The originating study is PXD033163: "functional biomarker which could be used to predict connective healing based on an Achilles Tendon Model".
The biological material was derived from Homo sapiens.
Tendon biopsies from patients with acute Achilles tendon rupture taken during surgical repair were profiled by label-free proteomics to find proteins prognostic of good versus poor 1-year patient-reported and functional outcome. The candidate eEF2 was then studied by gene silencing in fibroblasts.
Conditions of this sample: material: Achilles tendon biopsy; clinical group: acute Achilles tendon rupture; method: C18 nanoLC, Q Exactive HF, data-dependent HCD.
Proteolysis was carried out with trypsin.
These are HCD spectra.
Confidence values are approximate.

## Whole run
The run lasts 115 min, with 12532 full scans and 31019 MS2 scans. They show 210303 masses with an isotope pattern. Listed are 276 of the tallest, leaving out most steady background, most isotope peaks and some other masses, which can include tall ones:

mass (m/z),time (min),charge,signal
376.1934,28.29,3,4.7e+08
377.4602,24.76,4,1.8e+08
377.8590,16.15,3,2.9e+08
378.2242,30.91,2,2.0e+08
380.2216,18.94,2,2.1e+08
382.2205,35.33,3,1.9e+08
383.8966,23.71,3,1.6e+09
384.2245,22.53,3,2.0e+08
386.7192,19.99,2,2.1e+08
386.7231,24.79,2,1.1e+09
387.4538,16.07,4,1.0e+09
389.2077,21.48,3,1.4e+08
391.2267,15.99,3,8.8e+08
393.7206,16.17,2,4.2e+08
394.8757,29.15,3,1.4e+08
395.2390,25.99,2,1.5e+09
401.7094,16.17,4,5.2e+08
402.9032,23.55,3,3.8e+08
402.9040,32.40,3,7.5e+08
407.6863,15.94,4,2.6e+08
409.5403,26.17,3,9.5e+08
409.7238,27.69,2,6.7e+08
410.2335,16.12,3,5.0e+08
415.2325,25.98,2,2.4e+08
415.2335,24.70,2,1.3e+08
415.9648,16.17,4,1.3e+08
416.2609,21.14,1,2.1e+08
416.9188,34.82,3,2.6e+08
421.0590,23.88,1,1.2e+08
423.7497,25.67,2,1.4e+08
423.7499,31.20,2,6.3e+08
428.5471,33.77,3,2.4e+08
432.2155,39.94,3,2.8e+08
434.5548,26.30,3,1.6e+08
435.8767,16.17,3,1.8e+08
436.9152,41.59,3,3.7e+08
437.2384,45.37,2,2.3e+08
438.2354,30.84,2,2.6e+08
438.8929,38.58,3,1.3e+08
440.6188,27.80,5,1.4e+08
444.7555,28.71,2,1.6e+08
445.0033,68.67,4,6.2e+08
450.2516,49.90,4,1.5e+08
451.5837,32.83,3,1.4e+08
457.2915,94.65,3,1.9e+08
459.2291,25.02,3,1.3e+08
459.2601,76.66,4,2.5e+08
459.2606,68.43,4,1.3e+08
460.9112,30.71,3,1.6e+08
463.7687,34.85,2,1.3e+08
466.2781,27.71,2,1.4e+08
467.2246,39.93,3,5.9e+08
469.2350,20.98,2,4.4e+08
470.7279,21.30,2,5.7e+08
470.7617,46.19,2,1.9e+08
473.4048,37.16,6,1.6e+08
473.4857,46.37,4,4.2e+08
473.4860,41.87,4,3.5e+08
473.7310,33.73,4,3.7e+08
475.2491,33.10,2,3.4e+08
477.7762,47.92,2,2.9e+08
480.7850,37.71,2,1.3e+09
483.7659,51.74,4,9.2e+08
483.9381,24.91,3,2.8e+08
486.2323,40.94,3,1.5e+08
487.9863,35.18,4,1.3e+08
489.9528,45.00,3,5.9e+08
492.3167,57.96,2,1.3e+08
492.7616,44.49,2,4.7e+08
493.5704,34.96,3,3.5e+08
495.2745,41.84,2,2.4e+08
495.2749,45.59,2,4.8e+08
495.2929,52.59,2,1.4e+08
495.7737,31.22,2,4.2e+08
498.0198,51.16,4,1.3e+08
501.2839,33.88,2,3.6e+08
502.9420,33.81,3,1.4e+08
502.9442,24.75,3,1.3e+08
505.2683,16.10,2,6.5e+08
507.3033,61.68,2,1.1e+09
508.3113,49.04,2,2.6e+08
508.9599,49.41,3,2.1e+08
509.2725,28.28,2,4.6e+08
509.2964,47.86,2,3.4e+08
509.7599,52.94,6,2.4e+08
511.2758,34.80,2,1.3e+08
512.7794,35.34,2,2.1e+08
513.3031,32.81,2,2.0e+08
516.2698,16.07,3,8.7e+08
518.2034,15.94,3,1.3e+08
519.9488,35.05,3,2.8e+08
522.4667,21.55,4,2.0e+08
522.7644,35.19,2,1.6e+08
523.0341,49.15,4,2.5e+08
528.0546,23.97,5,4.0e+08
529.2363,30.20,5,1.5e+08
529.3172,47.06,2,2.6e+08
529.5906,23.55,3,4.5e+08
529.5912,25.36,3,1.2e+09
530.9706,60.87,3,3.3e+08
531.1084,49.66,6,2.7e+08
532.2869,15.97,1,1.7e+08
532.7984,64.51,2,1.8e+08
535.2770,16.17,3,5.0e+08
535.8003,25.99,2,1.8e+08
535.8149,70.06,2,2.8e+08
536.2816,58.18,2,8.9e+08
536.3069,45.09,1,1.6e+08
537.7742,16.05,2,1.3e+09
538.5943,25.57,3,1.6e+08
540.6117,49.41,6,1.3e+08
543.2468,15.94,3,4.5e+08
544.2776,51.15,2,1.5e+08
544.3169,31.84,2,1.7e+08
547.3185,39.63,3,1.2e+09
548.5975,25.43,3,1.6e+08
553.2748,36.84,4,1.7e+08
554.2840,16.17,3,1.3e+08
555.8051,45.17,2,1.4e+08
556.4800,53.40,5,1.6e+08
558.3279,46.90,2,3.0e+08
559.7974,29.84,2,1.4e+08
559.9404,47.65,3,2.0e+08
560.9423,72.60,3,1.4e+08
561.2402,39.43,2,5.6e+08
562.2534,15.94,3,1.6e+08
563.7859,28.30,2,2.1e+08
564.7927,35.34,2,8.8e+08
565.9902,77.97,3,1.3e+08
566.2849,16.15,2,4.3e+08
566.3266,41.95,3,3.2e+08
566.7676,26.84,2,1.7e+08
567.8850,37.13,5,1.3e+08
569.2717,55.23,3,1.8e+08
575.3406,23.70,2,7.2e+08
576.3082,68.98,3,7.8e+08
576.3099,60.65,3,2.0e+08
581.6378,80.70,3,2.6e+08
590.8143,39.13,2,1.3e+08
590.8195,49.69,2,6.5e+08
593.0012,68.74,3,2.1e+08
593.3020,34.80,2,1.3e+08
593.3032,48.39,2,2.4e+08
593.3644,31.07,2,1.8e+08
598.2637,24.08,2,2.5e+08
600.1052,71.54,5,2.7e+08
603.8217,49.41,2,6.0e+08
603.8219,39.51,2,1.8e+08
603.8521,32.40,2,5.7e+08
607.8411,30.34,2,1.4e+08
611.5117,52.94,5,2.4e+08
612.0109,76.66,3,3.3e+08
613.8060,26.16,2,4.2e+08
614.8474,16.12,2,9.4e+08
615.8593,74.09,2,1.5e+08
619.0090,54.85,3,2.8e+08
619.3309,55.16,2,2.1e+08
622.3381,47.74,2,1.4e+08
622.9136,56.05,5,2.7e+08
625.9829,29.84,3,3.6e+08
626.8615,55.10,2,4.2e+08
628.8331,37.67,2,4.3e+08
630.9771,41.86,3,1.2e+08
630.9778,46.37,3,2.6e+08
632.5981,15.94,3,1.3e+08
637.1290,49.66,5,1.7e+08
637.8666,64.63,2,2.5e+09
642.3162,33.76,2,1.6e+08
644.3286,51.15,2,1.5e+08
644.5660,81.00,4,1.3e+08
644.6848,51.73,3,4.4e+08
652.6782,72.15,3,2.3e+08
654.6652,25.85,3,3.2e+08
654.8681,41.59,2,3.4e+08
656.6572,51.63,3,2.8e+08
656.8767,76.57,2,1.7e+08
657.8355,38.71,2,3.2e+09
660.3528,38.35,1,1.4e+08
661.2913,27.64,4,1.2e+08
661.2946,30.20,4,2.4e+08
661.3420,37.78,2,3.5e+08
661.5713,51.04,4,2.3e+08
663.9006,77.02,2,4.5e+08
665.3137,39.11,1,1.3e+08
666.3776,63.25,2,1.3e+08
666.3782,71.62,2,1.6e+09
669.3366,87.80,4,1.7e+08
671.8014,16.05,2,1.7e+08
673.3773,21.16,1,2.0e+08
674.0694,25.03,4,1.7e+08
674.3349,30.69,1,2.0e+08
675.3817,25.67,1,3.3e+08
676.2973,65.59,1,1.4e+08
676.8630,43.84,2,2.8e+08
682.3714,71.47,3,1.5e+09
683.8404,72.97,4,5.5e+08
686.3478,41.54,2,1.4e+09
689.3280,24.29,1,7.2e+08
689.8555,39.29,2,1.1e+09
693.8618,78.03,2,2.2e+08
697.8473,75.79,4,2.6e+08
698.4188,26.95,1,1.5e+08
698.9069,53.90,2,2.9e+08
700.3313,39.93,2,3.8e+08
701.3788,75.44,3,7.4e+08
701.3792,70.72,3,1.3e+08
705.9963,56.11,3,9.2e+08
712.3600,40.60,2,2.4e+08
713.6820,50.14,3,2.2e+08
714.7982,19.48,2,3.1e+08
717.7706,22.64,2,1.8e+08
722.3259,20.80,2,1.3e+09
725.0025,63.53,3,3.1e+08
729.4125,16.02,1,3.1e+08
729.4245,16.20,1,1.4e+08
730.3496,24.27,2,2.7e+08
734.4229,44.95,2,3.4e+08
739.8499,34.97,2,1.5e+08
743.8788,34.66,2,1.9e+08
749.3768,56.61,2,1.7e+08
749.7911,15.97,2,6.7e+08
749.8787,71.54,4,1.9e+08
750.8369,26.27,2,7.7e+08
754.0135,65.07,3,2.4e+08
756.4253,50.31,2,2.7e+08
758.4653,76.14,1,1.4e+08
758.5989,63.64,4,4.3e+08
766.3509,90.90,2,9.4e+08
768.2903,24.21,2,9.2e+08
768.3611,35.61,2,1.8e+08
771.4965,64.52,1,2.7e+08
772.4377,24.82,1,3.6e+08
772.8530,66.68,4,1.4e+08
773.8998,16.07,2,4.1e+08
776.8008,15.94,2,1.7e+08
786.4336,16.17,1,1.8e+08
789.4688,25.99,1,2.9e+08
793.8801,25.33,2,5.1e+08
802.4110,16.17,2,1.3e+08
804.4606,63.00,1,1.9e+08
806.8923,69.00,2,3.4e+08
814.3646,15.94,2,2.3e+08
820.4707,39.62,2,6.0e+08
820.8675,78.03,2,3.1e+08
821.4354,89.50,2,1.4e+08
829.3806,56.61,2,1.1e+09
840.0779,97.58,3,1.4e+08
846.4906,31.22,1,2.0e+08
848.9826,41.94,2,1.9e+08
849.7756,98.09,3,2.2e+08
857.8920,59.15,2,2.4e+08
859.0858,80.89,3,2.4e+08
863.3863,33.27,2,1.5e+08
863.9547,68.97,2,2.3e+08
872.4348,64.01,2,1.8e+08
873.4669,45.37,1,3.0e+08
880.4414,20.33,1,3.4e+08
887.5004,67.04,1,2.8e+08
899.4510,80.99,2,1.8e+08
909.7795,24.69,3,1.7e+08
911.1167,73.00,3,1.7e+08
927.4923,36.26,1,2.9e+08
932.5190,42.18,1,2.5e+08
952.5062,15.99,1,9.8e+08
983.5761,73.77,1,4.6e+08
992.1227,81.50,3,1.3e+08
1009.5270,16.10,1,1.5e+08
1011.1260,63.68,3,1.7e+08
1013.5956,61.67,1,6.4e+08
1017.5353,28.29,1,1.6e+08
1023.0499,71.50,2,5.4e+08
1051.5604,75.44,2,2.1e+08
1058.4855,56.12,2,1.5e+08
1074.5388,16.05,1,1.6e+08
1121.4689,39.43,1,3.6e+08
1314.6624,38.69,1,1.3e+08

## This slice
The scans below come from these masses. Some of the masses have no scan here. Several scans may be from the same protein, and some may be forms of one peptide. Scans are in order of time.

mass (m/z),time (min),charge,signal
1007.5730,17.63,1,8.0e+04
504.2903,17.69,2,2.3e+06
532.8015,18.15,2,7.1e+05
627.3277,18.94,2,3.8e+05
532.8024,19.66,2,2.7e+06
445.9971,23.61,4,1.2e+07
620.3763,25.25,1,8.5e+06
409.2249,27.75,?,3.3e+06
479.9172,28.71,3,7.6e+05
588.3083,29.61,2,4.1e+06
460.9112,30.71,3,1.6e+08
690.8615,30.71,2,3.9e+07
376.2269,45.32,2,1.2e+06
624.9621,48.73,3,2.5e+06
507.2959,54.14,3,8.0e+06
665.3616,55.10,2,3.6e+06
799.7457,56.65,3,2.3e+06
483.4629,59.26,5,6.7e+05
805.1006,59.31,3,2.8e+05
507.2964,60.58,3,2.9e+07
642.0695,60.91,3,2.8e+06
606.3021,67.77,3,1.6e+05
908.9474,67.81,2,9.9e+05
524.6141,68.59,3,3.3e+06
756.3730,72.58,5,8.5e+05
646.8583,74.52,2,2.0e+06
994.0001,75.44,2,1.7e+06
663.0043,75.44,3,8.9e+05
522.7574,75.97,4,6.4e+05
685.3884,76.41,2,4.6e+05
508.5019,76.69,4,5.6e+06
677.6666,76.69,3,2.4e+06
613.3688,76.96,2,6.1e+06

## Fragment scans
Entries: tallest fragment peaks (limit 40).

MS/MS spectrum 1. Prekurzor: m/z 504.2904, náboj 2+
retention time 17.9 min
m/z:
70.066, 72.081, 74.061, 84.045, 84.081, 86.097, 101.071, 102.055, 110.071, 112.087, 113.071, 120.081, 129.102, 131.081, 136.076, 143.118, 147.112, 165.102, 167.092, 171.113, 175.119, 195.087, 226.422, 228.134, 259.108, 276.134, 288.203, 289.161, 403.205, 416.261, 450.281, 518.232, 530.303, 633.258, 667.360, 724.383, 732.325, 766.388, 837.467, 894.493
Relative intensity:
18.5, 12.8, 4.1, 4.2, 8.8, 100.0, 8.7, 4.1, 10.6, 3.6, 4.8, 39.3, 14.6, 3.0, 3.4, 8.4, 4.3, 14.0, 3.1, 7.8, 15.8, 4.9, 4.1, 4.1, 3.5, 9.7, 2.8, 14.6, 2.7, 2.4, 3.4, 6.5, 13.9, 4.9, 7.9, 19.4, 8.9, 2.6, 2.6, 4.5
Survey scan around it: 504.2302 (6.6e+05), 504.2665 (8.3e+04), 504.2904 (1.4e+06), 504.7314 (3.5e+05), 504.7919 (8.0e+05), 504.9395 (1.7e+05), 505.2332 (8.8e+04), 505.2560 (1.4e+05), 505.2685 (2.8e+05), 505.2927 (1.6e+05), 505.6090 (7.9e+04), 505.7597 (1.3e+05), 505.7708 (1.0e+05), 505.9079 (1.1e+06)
What it could be:
* LGLGHNQIR | 0.99
Protein: Biglycan (BGN, P21810)
Annotated peaks:
mz,ion
175.119,y1
288.203,y2
416.261,y3
530.303,y4
667.360,y5
724.383,y6
837.467,y7
894.493,y8
171.113,b2
143.118,a2
167.092,int. GH-CO
195.087,int. GH
228.134,int. GLG
84.045,Imm-Q-NH3
86.097,Imm-L/I
101.071,Imm-Q
110.071,Imm-H
112.087,Imm-R-NH3

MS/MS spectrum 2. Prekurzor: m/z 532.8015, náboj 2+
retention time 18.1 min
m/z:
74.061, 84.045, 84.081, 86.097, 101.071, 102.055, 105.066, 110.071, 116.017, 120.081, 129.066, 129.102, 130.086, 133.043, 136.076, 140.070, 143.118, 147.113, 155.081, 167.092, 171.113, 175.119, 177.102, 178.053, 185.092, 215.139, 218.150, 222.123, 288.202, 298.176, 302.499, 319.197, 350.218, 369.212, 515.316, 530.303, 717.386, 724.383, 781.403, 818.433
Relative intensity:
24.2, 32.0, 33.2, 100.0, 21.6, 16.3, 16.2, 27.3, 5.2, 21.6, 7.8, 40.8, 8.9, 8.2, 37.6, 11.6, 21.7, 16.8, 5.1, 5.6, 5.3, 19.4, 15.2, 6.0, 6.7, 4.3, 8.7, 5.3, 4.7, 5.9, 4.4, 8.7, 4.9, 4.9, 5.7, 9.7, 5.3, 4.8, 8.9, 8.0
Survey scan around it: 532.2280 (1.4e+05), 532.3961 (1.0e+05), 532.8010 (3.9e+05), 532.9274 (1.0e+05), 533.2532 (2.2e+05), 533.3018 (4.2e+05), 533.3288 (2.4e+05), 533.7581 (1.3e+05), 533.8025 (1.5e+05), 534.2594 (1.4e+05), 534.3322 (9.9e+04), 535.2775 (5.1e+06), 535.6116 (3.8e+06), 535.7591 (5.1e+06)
Compared with scan 1, the neutral mass is about 57.02 Da heavier. Recurring here: that scan's b2, y1, y2 and y4. Moved by the same mass: that scan's y5 to 724.383, y6 to 781.403.
What it could be:
* LGLGH(+57.02)NQIR | 0.75
Protein: Biglycan (BGN, P21810), if the peptide is right
Annotated peaks:
mz,ion
175.119,y1
288.202,y2
530.303,y4
724.383,y5
781.403,y6
171.113,b2
143.118,a2
84.045,Imm-Q-NH3
86.097,Imm-L/I
101.071,Imm-Q
110.071,Imm-H

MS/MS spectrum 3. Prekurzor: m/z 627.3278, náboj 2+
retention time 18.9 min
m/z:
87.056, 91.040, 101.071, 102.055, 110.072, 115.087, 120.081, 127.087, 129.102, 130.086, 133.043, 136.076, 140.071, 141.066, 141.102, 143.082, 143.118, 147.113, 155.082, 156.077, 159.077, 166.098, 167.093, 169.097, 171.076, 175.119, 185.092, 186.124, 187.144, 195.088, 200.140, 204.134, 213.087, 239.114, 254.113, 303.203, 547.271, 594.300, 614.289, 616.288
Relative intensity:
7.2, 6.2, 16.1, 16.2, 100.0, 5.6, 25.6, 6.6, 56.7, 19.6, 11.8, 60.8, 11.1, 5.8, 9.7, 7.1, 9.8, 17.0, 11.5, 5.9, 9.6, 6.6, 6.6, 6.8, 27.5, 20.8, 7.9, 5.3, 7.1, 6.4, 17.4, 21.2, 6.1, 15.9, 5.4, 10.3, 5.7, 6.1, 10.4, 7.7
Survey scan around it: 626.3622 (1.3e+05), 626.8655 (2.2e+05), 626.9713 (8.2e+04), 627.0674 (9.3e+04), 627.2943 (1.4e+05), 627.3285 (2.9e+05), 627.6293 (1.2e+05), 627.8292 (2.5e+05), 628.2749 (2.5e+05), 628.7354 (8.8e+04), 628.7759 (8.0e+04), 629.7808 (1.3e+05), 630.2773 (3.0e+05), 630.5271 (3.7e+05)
What it could be:
* HTLNQIDE(+57.02)VK | 0.20
* HTLNQID(+57.02)EVK | 0.15
Positional isomers that this scan does not fully resolve.
Protein: Alpha-2-HS-glycoprotein (AHSG, P02765), if the peptide is right
Annotated peaks, taking the likeliest candidate:
mz,ion
147.113,y1
547.271,y4
239.114,b2
594.300,b5
129.102,y1-H2O
130.086,y1-NH3
87.056,Imm-N
101.071,Imm-Q
110.072,Imm-H

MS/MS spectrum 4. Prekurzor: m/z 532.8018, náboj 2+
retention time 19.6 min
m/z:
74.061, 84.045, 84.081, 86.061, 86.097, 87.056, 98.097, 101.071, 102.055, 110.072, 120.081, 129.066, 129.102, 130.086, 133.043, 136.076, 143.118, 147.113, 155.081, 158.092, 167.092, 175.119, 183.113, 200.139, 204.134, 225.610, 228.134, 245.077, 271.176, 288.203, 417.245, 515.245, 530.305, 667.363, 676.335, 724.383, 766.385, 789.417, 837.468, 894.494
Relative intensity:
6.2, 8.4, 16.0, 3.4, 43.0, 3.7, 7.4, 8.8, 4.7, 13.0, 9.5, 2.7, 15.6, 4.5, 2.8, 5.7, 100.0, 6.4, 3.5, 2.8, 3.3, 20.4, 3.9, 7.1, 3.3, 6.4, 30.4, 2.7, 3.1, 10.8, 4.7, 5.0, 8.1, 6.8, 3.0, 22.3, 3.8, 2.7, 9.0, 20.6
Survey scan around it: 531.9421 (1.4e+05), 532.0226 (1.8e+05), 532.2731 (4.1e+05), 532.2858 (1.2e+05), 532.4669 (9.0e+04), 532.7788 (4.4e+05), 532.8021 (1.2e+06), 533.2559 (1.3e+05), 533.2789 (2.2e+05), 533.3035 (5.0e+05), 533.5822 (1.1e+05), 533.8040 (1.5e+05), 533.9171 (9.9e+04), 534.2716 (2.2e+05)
Relative to scan 1, this peptide measures about 57.02 Da heavier. The peaks in common include scan 1's y1, y2, y4, y5, y6, y7 and y8. Shifted by that mass: scan 1's b2 to 228.134.
What it could be:
* (+57.02)-LGLGHNQIR | 0.85
Protein: Biglycan (BGN, P21810)
Annotated peaks:
mz,ion
175.119,y1
288.203,y2
530.305,y4
667.363,y5
724.383,y6
837.468,y7
894.494,y8
228.134,b2
158.092,y1-NH3
271.176,y2-NH3
143.118,a1
200.139,a2
84.045,Imm-Q-NH3
86.097,Imm-L/I
87.056,Imm-N
101.071,Imm-Q
110.072,Imm-H

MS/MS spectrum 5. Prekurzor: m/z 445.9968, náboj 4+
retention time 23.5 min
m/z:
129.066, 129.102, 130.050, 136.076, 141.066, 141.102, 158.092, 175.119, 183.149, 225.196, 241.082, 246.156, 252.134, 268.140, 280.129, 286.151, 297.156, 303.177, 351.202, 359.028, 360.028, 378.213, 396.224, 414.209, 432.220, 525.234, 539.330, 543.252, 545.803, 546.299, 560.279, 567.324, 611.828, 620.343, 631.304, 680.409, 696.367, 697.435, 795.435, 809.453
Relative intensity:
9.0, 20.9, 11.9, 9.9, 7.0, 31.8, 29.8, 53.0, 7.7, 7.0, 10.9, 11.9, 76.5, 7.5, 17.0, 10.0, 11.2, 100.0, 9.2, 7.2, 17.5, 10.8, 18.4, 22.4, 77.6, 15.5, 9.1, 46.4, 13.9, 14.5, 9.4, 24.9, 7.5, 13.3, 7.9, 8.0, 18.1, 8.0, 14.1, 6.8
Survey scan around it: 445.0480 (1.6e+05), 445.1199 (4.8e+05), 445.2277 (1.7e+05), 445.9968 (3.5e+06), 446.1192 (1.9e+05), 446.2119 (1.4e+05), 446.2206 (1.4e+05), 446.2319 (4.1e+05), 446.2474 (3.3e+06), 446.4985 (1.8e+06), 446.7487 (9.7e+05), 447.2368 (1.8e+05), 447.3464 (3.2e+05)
What it could be:
* (+57.02)-QKVEPLRAELQEGAR | 0.25
* QK(+57.02)VEPLRAELQEGAR | 0.10
Positional isomers that this scan does not fully resolve.
Protein: Apolipoprotein A-I (APOA1, P02647), if the peptide is right
Annotated peaks, taking the likeliest candidate:
mz,ion
175.119,y1
246.156,y2
303.177,y3
432.220,y4
560.279,y5
620.343,y11++
286.151,y3-NH3
414.209,y4-H2O
543.252,y5-NH3
611.828,y11-NH3++
297.156,b2-NH3
396.224,b3-NH3
545.803,b9-H2O++
546.299,b9-NH3++
158.092,a1
129.066,int. GA
567.324,int. PLRAE
680.409,int. PLRAEL

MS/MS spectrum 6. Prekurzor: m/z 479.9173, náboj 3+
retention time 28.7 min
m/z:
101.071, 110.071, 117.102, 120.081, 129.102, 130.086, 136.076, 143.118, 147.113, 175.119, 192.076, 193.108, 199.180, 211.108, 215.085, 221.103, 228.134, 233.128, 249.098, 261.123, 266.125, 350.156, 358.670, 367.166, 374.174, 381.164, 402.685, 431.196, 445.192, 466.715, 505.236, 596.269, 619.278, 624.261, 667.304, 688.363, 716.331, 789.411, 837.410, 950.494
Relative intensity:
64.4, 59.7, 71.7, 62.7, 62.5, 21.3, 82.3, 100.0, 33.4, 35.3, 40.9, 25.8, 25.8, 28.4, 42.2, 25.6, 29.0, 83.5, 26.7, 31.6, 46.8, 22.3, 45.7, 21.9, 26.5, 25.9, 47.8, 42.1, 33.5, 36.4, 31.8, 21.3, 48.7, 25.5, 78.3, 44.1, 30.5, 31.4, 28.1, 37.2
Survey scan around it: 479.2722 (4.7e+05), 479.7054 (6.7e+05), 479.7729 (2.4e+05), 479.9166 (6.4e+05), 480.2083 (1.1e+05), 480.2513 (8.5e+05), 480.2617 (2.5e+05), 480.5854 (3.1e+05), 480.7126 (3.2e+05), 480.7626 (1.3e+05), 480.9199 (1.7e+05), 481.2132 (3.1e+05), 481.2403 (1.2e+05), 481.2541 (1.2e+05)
What it could be:
* VQPYLDDFQK(+57.02)K | 0.20
* VQPYLDD(+57.02)FQKK | 0.10
* VQPYLD(+57.02)DFQKK | 0.10
Positional isomers that this scan does not fully resolve.
Protein: Apolipoprotein A-I (APOA1, P02647), if the peptide is right
Annotated peaks, taking the likeliest candidate:
mz,ion
147.113,y1
837.410,y6
950.494,y7
228.134,b2
129.102,y1-H2O
130.086,y1-NH3
211.108,b2-NH3
101.071,Imm-Q
120.081,Imm-F
136.076,Imm-Y

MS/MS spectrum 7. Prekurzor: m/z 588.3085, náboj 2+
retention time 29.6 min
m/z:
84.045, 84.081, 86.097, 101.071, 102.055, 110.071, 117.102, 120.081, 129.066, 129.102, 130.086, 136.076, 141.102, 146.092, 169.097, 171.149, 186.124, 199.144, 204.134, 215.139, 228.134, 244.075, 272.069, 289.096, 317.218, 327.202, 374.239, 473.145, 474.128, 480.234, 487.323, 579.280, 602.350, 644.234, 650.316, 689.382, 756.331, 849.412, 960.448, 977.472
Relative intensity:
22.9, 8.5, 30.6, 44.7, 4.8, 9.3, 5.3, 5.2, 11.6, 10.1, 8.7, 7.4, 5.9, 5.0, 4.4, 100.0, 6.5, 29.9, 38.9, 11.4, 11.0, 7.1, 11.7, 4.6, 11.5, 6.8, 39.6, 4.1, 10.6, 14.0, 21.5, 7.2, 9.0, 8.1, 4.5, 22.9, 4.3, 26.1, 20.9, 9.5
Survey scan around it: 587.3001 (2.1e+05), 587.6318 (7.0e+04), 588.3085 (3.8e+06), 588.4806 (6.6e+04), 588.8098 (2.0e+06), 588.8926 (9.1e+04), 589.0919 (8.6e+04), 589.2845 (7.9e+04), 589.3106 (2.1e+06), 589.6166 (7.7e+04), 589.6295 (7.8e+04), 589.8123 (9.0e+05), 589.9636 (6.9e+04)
What it could be: no reliable match

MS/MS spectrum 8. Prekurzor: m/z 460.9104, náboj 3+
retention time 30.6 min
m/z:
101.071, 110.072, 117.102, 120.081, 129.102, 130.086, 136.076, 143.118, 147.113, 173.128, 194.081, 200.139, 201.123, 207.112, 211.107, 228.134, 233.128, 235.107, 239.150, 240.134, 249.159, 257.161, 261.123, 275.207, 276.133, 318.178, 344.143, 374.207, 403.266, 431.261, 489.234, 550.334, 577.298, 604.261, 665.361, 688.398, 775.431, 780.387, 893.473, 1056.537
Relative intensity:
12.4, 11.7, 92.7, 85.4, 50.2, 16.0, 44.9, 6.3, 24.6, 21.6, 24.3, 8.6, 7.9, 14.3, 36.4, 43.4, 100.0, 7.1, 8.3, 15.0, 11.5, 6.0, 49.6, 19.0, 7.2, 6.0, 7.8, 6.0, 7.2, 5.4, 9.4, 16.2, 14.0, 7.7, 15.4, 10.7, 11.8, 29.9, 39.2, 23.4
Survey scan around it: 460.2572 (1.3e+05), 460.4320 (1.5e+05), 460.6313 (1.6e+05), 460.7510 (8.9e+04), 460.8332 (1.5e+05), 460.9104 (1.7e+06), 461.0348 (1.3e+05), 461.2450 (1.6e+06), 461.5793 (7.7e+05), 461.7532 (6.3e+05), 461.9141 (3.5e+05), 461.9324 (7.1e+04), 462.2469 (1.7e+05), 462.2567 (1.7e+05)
What it could be:
* VQPYLDDFQKK | 0.99
Protein: Apolipoprotein A-I (APOA1, P02647)
Annotated peaks:
mz,ion
147.113,y1
275.207,y2
403.266,y3
550.334,y4
665.361,y5
780.387,y6
893.473,y7
1056.537,y8
577.298,y9++
228.134,b2
129.102,y1-H2O
130.086,y1-NH3
211.107,b2-NH3
200.139,a2
233.128,int. PY-CO
257.161,int. QK
261.123,int. PY
276.133,int. FQ
344.143,int. LDD
374.207,int. PYL
489.234,int. PYLD
604.261,int. PYLDD
101.071,Imm-Q
120.081,Imm-F
136.076,Imm-Y

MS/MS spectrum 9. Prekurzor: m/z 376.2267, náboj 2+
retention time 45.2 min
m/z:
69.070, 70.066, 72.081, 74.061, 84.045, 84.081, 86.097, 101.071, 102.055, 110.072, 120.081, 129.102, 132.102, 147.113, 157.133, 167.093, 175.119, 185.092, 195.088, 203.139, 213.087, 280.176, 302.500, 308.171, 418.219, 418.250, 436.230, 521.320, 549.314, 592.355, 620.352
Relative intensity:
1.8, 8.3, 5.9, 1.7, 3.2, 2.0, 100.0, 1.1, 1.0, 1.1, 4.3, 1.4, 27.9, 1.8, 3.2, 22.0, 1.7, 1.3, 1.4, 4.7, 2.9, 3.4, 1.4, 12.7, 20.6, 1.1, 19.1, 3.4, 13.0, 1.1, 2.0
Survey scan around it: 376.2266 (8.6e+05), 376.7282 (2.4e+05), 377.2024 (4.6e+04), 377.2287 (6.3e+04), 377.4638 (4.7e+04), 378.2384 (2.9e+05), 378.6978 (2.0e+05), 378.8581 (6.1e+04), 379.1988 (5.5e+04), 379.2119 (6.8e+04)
What it could be:
* GLHLQAL | 0.65
Protein: Protein Z-dependent protease inhibitor (SERPINA10, Q9UK55), if the peptide is right
Annotated peaks:
mz,ion
132.102,y1
203.139,y2
308.171,b3
549.314,b5
620.352,b6
280.176,a3
521.320,a5
592.355,a6
84.045,Imm-Q-NH3
86.097,Imm-L/I
101.071,Imm-Q
110.072,Imm-H

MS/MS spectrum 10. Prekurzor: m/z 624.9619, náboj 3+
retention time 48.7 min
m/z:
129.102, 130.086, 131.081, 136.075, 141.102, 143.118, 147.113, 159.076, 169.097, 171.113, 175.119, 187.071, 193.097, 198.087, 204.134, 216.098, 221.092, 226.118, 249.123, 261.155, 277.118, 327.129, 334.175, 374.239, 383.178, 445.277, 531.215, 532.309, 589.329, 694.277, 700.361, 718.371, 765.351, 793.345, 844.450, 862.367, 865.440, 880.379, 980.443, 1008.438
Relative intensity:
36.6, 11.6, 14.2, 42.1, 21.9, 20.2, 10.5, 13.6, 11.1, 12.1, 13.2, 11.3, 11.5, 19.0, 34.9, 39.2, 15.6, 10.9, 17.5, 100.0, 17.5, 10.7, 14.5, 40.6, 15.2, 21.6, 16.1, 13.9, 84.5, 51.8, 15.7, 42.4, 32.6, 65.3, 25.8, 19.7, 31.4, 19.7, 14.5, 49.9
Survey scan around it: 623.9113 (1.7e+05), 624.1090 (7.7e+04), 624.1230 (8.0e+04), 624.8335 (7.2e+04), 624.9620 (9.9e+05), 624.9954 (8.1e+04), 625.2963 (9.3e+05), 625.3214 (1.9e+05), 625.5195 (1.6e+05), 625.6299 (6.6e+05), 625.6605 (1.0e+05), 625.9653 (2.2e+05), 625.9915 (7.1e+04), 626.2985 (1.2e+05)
What it could be: no reliable match

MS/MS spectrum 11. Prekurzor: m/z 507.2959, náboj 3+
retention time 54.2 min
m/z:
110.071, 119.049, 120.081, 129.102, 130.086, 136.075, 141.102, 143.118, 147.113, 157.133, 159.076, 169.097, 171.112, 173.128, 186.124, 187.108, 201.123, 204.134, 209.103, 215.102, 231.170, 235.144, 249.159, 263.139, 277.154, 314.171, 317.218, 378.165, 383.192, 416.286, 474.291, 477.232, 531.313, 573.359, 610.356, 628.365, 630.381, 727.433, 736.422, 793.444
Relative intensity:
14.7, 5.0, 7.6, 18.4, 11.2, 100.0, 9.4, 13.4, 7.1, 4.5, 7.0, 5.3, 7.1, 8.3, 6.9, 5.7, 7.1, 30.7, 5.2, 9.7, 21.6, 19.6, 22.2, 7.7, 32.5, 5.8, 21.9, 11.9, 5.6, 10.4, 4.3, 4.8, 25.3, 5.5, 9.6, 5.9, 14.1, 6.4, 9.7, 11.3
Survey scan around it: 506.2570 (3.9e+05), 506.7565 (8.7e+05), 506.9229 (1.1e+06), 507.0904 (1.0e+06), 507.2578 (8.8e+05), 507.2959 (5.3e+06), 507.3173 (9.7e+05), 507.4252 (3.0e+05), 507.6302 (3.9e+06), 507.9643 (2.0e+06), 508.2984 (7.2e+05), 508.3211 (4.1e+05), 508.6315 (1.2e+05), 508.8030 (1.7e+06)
What it could be: no confident match

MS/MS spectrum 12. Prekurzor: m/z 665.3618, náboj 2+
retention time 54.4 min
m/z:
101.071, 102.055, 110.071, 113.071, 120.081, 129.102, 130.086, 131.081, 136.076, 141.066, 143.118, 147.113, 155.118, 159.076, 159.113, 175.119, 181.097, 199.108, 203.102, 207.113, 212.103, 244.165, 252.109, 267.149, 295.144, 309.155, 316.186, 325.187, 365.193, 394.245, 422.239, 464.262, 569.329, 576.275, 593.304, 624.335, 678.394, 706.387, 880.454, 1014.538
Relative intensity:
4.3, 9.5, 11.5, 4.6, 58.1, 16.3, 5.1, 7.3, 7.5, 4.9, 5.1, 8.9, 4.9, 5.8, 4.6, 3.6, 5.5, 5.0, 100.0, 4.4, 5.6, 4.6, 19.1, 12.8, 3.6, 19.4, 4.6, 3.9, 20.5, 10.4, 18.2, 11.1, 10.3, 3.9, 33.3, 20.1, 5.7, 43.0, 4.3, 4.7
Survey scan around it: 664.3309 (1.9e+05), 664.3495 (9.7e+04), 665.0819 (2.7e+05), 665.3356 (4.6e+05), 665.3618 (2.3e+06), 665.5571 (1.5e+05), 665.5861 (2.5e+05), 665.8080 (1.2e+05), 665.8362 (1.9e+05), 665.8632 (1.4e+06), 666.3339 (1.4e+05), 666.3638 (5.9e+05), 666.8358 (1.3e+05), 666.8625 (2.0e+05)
What it could be:
* NHLVEIPPNLPS | 0.99
Protein: Biglycan (BGN, P21810)
Annotated peaks:
mz,ion
203.102,y2
316.186,y3
624.335,y6
252.109,b2
365.193,b3
464.262,b4
593.304,b5
706.387,b6
1014.538,b9
576.275,b5-NH3
678.394,a6
212.103,int. PN
309.155,int. PPN
325.187,int. PNL
422.239,int. IPPN
102.055,Imm-E
110.071,Imm-H

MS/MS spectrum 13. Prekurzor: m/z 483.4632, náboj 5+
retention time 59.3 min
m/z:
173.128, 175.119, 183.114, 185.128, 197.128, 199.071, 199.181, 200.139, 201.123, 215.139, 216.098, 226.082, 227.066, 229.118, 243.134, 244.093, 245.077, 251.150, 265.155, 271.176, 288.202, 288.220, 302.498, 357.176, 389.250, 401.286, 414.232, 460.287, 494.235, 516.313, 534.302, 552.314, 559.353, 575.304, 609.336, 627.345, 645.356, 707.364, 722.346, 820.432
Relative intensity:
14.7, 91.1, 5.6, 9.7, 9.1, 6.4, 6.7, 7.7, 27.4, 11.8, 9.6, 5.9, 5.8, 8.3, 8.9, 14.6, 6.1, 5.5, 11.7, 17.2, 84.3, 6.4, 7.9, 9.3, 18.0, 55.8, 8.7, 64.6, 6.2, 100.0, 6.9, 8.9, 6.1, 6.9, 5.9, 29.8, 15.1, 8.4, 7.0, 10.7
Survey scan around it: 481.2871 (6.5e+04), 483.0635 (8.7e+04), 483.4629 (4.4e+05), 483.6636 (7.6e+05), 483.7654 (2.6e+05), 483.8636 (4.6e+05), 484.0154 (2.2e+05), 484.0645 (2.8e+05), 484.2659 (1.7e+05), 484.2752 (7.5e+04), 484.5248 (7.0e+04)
What it could be:
* NELHLDHNKIQAIELEDLLR | 0.99
Protein: Biglycan (BGN, P21810)
Annotated peaks:
mz,ion
175.119,y1
288.202,y2
401.286,y3
516.313,y4
645.356,y5
244.093,b2
357.176,b3
494.235,b4
722.346,b6
707.364,b12++
271.176,y2-NH3
627.345,y5-H2O
226.082,b2-H2O
227.066,b2-NH3
216.098,a2
185.128,int. AI
201.123,int. LD-CO
215.139,int. EL-CO
229.118,int. LD
243.134,int. EL
245.077,int. ED
251.150,int. LH

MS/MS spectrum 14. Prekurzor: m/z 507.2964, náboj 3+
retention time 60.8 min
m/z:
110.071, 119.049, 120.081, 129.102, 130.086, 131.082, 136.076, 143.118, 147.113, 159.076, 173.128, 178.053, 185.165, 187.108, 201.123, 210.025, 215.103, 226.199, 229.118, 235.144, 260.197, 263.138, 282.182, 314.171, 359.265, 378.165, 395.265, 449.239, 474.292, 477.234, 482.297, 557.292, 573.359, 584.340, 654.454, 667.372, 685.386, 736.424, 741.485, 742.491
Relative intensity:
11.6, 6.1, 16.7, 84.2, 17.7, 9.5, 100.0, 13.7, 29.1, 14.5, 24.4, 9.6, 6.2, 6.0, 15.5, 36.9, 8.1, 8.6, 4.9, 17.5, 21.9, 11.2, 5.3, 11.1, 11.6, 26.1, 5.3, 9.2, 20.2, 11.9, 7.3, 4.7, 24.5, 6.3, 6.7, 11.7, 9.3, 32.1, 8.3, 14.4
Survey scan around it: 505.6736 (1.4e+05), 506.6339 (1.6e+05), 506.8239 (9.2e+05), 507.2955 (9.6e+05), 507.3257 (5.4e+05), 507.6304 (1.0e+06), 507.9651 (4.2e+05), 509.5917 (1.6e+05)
What it could be:
* (+57.02)-VKDLATVYVDVLK | 0.55
* VK(+57.02)DLATVYVDVLK | 0.10
* VKD(+57.02)LATVYVDVLK | 0.05
Positional isomers that this scan does not fully resolve.
Protein: Apolipoprotein A-I (APOA1, P02647), if the peptide is right
Annotated peaks, taking the likeliest candidate:
mz,ion
147.113,y1
260.197,y2
359.265,y3
474.292,y4
573.359,y5
736.424,y6
584.340,b5
685.386,b6
130.086,y1-NH3
667.372,b6-H2O
129.102,a1
173.128,int. TV-CO
187.108,int. VD-CO
201.123,int. TV
215.103,int. VD
229.118,int. DL
235.144,int. VY-CO
263.138,int. VY
314.171,int. VDV
378.165,int. YVD
477.234,int. VYVD
136.076,Imm-Y

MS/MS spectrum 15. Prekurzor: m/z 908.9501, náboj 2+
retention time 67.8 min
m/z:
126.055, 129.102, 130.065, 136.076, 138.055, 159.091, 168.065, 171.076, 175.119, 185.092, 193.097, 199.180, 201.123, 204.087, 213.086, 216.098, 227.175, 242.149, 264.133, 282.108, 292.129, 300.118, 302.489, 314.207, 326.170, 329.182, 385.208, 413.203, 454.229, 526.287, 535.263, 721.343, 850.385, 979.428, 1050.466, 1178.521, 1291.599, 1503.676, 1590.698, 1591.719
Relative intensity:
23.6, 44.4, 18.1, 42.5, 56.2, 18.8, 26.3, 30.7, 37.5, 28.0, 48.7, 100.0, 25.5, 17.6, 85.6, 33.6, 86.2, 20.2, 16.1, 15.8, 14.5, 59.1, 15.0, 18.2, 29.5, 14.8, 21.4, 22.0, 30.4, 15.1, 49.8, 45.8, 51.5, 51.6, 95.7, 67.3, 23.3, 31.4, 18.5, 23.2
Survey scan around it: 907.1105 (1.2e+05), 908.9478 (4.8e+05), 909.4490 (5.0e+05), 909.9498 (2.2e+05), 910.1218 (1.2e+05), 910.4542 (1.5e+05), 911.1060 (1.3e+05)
What it could be:
* LLSPDLQAEEWSC(+57.02)LR | 0.99
Protein: MAM domain-containing protein 2 (MAMDC2, Q7Z304)
Annotated peaks:
mz,ion
175.119,y1
535.263,y4
721.343,y5
850.385,y6
979.428,y7
1050.466,y8
1178.521,y9
1291.599,y10
1503.676,y12
227.175,b2
314.207,b3
526.287,b5
199.180,a2
185.092,int. SP
201.123,int. LS
213.086,int. PD
242.149,int. LQ
282.108,int. SPD-H2O
300.118,int. SPD
326.170,int. PDL
413.203,int. LSPD
454.229,int. PDLQ
159.091,Imm-W

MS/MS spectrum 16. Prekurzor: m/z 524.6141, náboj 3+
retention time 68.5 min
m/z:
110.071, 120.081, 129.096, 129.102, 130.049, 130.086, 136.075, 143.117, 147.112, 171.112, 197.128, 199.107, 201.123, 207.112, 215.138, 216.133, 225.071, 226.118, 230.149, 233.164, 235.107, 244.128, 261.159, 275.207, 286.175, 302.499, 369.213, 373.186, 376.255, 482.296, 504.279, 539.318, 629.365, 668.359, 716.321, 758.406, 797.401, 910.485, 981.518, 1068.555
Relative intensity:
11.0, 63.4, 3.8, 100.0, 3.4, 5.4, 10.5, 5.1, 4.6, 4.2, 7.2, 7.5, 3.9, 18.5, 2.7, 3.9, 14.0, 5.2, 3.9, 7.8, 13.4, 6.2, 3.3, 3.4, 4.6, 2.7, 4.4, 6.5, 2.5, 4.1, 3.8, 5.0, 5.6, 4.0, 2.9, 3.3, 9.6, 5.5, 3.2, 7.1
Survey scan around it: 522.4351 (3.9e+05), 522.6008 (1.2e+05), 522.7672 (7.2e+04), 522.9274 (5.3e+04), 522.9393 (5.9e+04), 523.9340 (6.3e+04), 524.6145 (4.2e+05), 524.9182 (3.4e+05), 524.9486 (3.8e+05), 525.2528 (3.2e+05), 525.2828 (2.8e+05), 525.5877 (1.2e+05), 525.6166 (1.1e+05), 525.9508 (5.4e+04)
What it could be:
* (+57.02)-VSFLSALEEYTKK | 0.70
Protein: Apolipoprotein A-I (APOA1, P02647), if the peptide is right
Annotated peaks:
mz,ion
147.112,y1
275.207,y2
376.255,y3
539.318,y4
668.359,y5
797.401,y6
910.485,y7
981.518,y8
1068.555,y9
244.128,b2
504.279,b4
130.086,y1-NH3
261.159,y4-H2O++
226.118,b2-H2O
373.186,b3-H2O
129.102,a1
216.133,a2
201.123,int. LS
207.112,int. SF-CO
230.149,int. TK
235.107,int. SF
120.081,Imm-F
136.075,Imm-Y

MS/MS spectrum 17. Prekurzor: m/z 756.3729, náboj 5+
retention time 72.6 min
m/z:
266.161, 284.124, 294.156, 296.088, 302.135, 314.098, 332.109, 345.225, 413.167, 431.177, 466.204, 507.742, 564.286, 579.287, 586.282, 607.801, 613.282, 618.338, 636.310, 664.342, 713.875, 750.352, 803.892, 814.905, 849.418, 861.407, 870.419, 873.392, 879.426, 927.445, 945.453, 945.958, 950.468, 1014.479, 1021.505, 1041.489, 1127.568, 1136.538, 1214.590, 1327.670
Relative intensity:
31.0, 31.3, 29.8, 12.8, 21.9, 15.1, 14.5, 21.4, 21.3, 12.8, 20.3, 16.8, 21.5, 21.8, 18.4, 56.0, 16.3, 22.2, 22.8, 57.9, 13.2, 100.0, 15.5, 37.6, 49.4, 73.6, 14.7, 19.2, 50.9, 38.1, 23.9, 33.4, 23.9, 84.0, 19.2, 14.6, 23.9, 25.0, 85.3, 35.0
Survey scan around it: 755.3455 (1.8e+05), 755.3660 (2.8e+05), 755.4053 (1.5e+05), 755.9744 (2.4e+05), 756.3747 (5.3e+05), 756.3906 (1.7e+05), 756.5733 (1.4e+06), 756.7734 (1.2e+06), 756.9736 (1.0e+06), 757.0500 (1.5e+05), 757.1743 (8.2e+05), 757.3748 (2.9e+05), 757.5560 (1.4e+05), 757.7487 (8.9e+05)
What it could be:
* (+57.02)-HVGDLGNVTADKDGVADVSIEDSVISLSGDHC(+57.02)IIGR | 0.50
* H(+57.02)VGDLGNVTADKDGVADVSIEDSVISLSGDHC(+57.02)IIGR | 0.20
Positional isomers that this scan does not fully resolve.
Protein: Superoxide dismutase [Cu-Zn] (SOD1, P00441), if the peptide is right
Annotated peaks, taking the likeliest candidate:
mz,ion
345.225,y3
618.338,y5
870.419,y7
927.445,y8
1014.479,y9
507.742,y9++
1127.568,y10
564.286,y10++
1214.590,y11
607.801,y11++
1327.670,y12
664.342,y12++
713.875,y13++
814.905,y15++
879.426,y16++
294.156,b2
466.204,b4
579.287,b5
636.310,b6
750.352,b7
849.418,b8
950.468,b9
1021.505,b10
1136.538,b11
803.892,b16++
861.407,b17++
945.453,b19-H2O++
266.161,a2
284.124,int. DVS-H2O
302.135,int. DVS
314.098,int. EDS-H2O
332.109,int. EDS
431.177,int. EDSV
945.958,b19-H2O++ isotope

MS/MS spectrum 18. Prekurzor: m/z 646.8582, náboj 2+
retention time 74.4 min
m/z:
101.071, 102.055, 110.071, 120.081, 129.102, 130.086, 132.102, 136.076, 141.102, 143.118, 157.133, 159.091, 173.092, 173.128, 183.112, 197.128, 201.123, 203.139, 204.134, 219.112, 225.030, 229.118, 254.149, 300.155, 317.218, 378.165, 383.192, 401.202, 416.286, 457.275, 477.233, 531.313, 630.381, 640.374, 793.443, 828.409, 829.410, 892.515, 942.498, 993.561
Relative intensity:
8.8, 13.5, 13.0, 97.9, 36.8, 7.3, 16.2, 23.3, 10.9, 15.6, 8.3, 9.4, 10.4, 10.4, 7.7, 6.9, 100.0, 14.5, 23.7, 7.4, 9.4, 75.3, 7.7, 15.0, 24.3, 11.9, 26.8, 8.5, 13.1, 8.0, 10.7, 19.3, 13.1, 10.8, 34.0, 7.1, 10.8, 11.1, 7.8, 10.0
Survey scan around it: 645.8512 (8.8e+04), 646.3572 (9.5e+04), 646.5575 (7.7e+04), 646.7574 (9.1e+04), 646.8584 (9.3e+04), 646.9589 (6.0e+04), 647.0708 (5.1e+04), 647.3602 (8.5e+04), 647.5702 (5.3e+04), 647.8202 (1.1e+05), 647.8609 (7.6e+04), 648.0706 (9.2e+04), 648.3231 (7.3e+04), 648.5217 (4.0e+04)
What it could be: unassigned

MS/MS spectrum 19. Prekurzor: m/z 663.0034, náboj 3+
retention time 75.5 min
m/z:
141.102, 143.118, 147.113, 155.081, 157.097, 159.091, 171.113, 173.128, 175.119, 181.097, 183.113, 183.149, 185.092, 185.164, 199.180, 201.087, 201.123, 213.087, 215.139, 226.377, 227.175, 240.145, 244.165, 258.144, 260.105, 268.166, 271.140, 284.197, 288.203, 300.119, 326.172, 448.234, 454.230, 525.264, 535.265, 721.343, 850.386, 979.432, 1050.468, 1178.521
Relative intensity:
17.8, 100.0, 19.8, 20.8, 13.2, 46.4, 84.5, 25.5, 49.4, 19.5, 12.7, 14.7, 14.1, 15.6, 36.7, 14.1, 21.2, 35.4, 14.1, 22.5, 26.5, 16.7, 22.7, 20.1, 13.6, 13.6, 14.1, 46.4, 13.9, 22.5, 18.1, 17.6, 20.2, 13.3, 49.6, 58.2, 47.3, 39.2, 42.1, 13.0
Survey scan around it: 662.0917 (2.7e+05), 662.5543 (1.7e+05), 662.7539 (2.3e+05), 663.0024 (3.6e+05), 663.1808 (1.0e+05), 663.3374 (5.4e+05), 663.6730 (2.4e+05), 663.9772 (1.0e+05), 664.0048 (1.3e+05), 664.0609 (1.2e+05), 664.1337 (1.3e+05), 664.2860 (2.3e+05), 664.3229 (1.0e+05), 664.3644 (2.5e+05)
Relative to scan 15, the neutral mass is about 170.10 Da heavier. Recurring here: that scan's y1, y4, y5, y6, y7, y8 and y9.
What it could be:
* AVLLSPDLQAEEWSC(+57.02)LR | 0.99
Protein: MAM domain-containing protein 2 (MAMDC2, Q7Z304)
Annotated peaks:
mz,ion
175.119,y1
288.203,y2
448.234,y3
535.265,y4
721.343,y5
850.386,y6
979.432,y7
1050.468,y8
1178.521,y9
171.113,b2
284.197,b3
143.118,a2
157.097,int. SP-CO
173.128,int. LS-CO
183.113,int. LS-H2O
185.092,int. SP
199.180,int. LL-CO
201.087,int. AE
201.123,int. LS
213.087,int. PD
227.175,int. LL
300.119,int. SPD
326.172,int. PDL
454.230,int. PDLQ
525.264,int. PDLQA
159.091,Imm-W

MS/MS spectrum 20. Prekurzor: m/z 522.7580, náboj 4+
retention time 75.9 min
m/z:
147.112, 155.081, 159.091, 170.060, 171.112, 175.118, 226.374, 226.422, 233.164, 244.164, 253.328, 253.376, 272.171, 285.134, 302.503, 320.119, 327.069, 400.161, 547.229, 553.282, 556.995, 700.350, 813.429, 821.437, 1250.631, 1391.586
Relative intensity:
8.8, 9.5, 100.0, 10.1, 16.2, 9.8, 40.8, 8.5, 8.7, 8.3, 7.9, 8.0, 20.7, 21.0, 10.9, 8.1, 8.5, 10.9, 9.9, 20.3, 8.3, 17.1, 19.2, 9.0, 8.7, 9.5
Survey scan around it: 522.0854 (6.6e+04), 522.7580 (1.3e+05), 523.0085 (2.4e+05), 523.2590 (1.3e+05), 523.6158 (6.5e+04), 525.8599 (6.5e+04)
What it could be:
* FHDFLGDSWGILFSH(+57.02)PR | 0.75
Protein: Peroxiredoxin-6 (PRDX6, P30041), if the peptide is right
Annotated peaks:
mz,ion
175.118,y1
272.171,y2
553.282,y4
700.350,y5
813.429,y6
285.134,b2
400.161,b3
547.229,b4
171.112,int. LG
159.091,Imm-W

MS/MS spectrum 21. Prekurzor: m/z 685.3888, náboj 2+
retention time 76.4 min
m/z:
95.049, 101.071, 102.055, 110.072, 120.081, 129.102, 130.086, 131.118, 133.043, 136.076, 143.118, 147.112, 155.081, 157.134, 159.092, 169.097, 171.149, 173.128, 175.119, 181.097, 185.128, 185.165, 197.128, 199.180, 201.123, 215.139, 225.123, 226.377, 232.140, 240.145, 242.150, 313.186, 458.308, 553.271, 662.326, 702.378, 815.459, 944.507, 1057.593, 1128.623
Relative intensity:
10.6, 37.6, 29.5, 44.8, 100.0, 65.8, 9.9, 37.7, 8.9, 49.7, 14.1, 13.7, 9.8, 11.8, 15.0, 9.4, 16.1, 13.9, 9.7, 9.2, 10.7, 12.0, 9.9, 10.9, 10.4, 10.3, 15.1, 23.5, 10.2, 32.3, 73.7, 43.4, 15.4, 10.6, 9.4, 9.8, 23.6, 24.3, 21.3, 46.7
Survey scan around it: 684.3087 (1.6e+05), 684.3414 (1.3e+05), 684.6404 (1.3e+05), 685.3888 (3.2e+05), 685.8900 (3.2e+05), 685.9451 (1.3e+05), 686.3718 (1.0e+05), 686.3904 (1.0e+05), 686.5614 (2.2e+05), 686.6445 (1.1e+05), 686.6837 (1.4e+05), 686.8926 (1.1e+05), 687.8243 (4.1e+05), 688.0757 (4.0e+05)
What it could be:
* IQAIELE(+57.02)DLLR | 0.15
* IQAIELED(+57.02)LLR | 0.15
Positional isomers that this scan does not fully resolve.
Protein: Biglycan (BGN, P21810), if the peptide is right
Annotated peaks, taking the likeliest candidate:
mz,ion
175.119,y1
702.378,y5
815.459,y6
944.507,y7
1057.593,y8
1128.623,y9
242.150,b2
313.186,b3
225.123,b2-NH3
101.071,Imm-Q
102.055,Imm-E

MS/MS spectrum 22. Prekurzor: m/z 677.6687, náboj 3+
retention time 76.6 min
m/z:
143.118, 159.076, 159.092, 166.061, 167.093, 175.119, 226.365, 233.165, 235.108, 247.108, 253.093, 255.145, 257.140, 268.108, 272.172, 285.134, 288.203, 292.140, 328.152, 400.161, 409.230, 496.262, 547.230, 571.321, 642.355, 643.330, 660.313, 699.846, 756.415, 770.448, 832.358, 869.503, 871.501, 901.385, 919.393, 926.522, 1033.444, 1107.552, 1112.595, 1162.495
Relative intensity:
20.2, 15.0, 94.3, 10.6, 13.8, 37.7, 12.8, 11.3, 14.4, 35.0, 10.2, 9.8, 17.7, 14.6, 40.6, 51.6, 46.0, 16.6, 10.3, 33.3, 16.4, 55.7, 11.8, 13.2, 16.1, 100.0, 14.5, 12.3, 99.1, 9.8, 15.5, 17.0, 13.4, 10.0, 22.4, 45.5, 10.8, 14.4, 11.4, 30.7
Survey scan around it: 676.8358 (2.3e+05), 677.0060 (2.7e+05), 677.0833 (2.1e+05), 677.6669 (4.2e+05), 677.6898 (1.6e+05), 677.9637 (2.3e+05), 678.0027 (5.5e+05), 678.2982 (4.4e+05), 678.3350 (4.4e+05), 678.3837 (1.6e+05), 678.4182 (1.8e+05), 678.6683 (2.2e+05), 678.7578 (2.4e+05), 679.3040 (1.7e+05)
What it could be:
* FHDFLGDSWGILFSHPR | 0.99
Protein: Peroxiredoxin-6 (PRDX6, P30041)
Annotated peaks:
mz,ion
175.119,y1
272.172,y2
409.230,y3
496.262,y4
643.330,y5
756.415,y6
869.503,y7
926.522,y8
1112.595,y9
285.134,b2
400.161,b3
547.230,b4
660.313,b5
832.358,b7
919.393,b8
1162.495,b10
255.145,y2-NH3
901.385,b8-H2O
257.140,a2
235.108,int. FS
253.093,int. HD
159.092,Imm-W

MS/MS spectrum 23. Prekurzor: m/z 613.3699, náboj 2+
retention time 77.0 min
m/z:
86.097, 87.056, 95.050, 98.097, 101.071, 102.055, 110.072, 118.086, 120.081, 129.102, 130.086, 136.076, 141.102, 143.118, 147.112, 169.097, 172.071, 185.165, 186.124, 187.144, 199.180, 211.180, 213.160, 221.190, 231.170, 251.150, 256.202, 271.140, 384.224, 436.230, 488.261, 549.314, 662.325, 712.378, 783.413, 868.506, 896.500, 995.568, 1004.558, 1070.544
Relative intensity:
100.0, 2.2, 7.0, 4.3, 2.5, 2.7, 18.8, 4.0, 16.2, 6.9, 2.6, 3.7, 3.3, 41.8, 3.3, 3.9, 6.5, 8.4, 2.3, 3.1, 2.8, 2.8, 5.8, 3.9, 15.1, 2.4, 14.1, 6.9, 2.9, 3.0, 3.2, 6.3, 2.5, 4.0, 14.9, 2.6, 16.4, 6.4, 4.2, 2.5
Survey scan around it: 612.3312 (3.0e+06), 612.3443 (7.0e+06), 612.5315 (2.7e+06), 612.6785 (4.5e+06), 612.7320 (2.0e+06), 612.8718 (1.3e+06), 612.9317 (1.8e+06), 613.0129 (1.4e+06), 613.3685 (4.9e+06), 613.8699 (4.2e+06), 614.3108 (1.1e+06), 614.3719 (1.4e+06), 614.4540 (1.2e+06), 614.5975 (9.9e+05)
What it could be:
* GLQHLYALVLV | 0.99
Protein: Biglycan (BGN, P21810)
Annotated peaks:
mz,ion
118.086,y1
231.170,y2
436.230,b4
549.314,b5
712.378,b6
783.413,b7
896.500,b8
995.568,b9
213.160,y2-H2O
143.118,a2
868.506,a8
251.150,int. HL
86.097,Imm-L/I
101.071,Imm-Q
110.072,Imm-H
136.076,Imm-Y

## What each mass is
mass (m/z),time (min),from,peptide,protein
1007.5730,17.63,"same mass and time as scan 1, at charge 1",LGLGHNQIR,BGN
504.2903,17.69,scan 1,LGLGHNQIR,BGN
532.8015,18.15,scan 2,LGLGH(+57.02)NQIR (uncertain),"BGN, if the peptide is right"
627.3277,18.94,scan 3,HTLNQIDE(+57.02)VK (only a guess),"AHSG, if the peptide is right"
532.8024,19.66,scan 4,(+57.02)-LGLGHNQIR,BGN
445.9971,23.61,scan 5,(+57.02)-QKVEPLRAELQEGAR (only a guess),"APOA1, if the peptide is right"
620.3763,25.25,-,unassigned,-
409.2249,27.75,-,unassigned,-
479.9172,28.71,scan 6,VQPYLDDFQK(+57.02)K (only a guess),"APOA1, if the peptide is right"
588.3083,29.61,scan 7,unassigned,-
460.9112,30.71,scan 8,VQPYLDDFQKK,APOA1
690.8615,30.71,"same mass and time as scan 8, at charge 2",VQPYLDDFQKK,APOA1
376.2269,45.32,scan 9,GLHLQAL (uncertain),"SERPINA10, if the peptide is right"
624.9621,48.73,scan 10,unassigned,-
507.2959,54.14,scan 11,unassigned,-
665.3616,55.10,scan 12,NHLVEIPPNLPS,BGN
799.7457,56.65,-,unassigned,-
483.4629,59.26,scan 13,NELHLDHNKIQAIELEDLLR,BGN
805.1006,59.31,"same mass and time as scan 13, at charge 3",NELHLDHNKIQAIELEDLLR,BGN
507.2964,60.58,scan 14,(+57.02)-VKDLATVYVDVLK (uncertain),"APOA1, if the peptide is right"
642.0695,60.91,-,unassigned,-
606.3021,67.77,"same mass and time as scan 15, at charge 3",LLSPDLQAEEWSC(+57.02)LR,MAMDC2
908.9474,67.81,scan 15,LLSPDLQAEEWSC(+57.02)LR,MAMDC2
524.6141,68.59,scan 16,(+57.02)-VSFLSALEEYTKK (uncertain),"APOA1, if the peptide is right"
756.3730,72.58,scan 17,(+57.02)-HVGDLGNVTADKDGVADVSIEDSVISLSGDHC(+57.02)IIGR (uncertain),"SOD1, if the peptide is right"
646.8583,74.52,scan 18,unassigned,-
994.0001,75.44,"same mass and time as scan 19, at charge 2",AVLLSPDLQAEEWSC(+57.02)LR,MAMDC2
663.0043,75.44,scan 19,AVLLSPDLQAEEWSC(+57.02)LR,MAMDC2
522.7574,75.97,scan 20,FHDFLGDSWGILFSH(+57.02)PR (uncertain),"PRDX6, if the peptide is right"
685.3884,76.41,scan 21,IQAIELE(+57.02)DLLR (only a guess),"BGN, if the peptide is right"
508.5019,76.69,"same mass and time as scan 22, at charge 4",FHDFLGDSWGILFSHPR,PRDX6
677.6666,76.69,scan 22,FHDFLGDSWGILFSHPR,PRDX6
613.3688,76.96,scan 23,GLQHLYALVLV,BGN

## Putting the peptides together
- Scans 1, 4, 12, 13 and 23: 4 peptides of Biglycan (BGN, P21810). These scans cover residues 112-122, 148-159, 232-251 and 258-266 of its 368 residues. Scans 2 and 21 may belong here too.
- Scans 15 and 19: 2 peptides of MAM domain-containing protein 2 (MAMDC2, Q7Z304). These scans cover residues 66-82 of its 686 residues.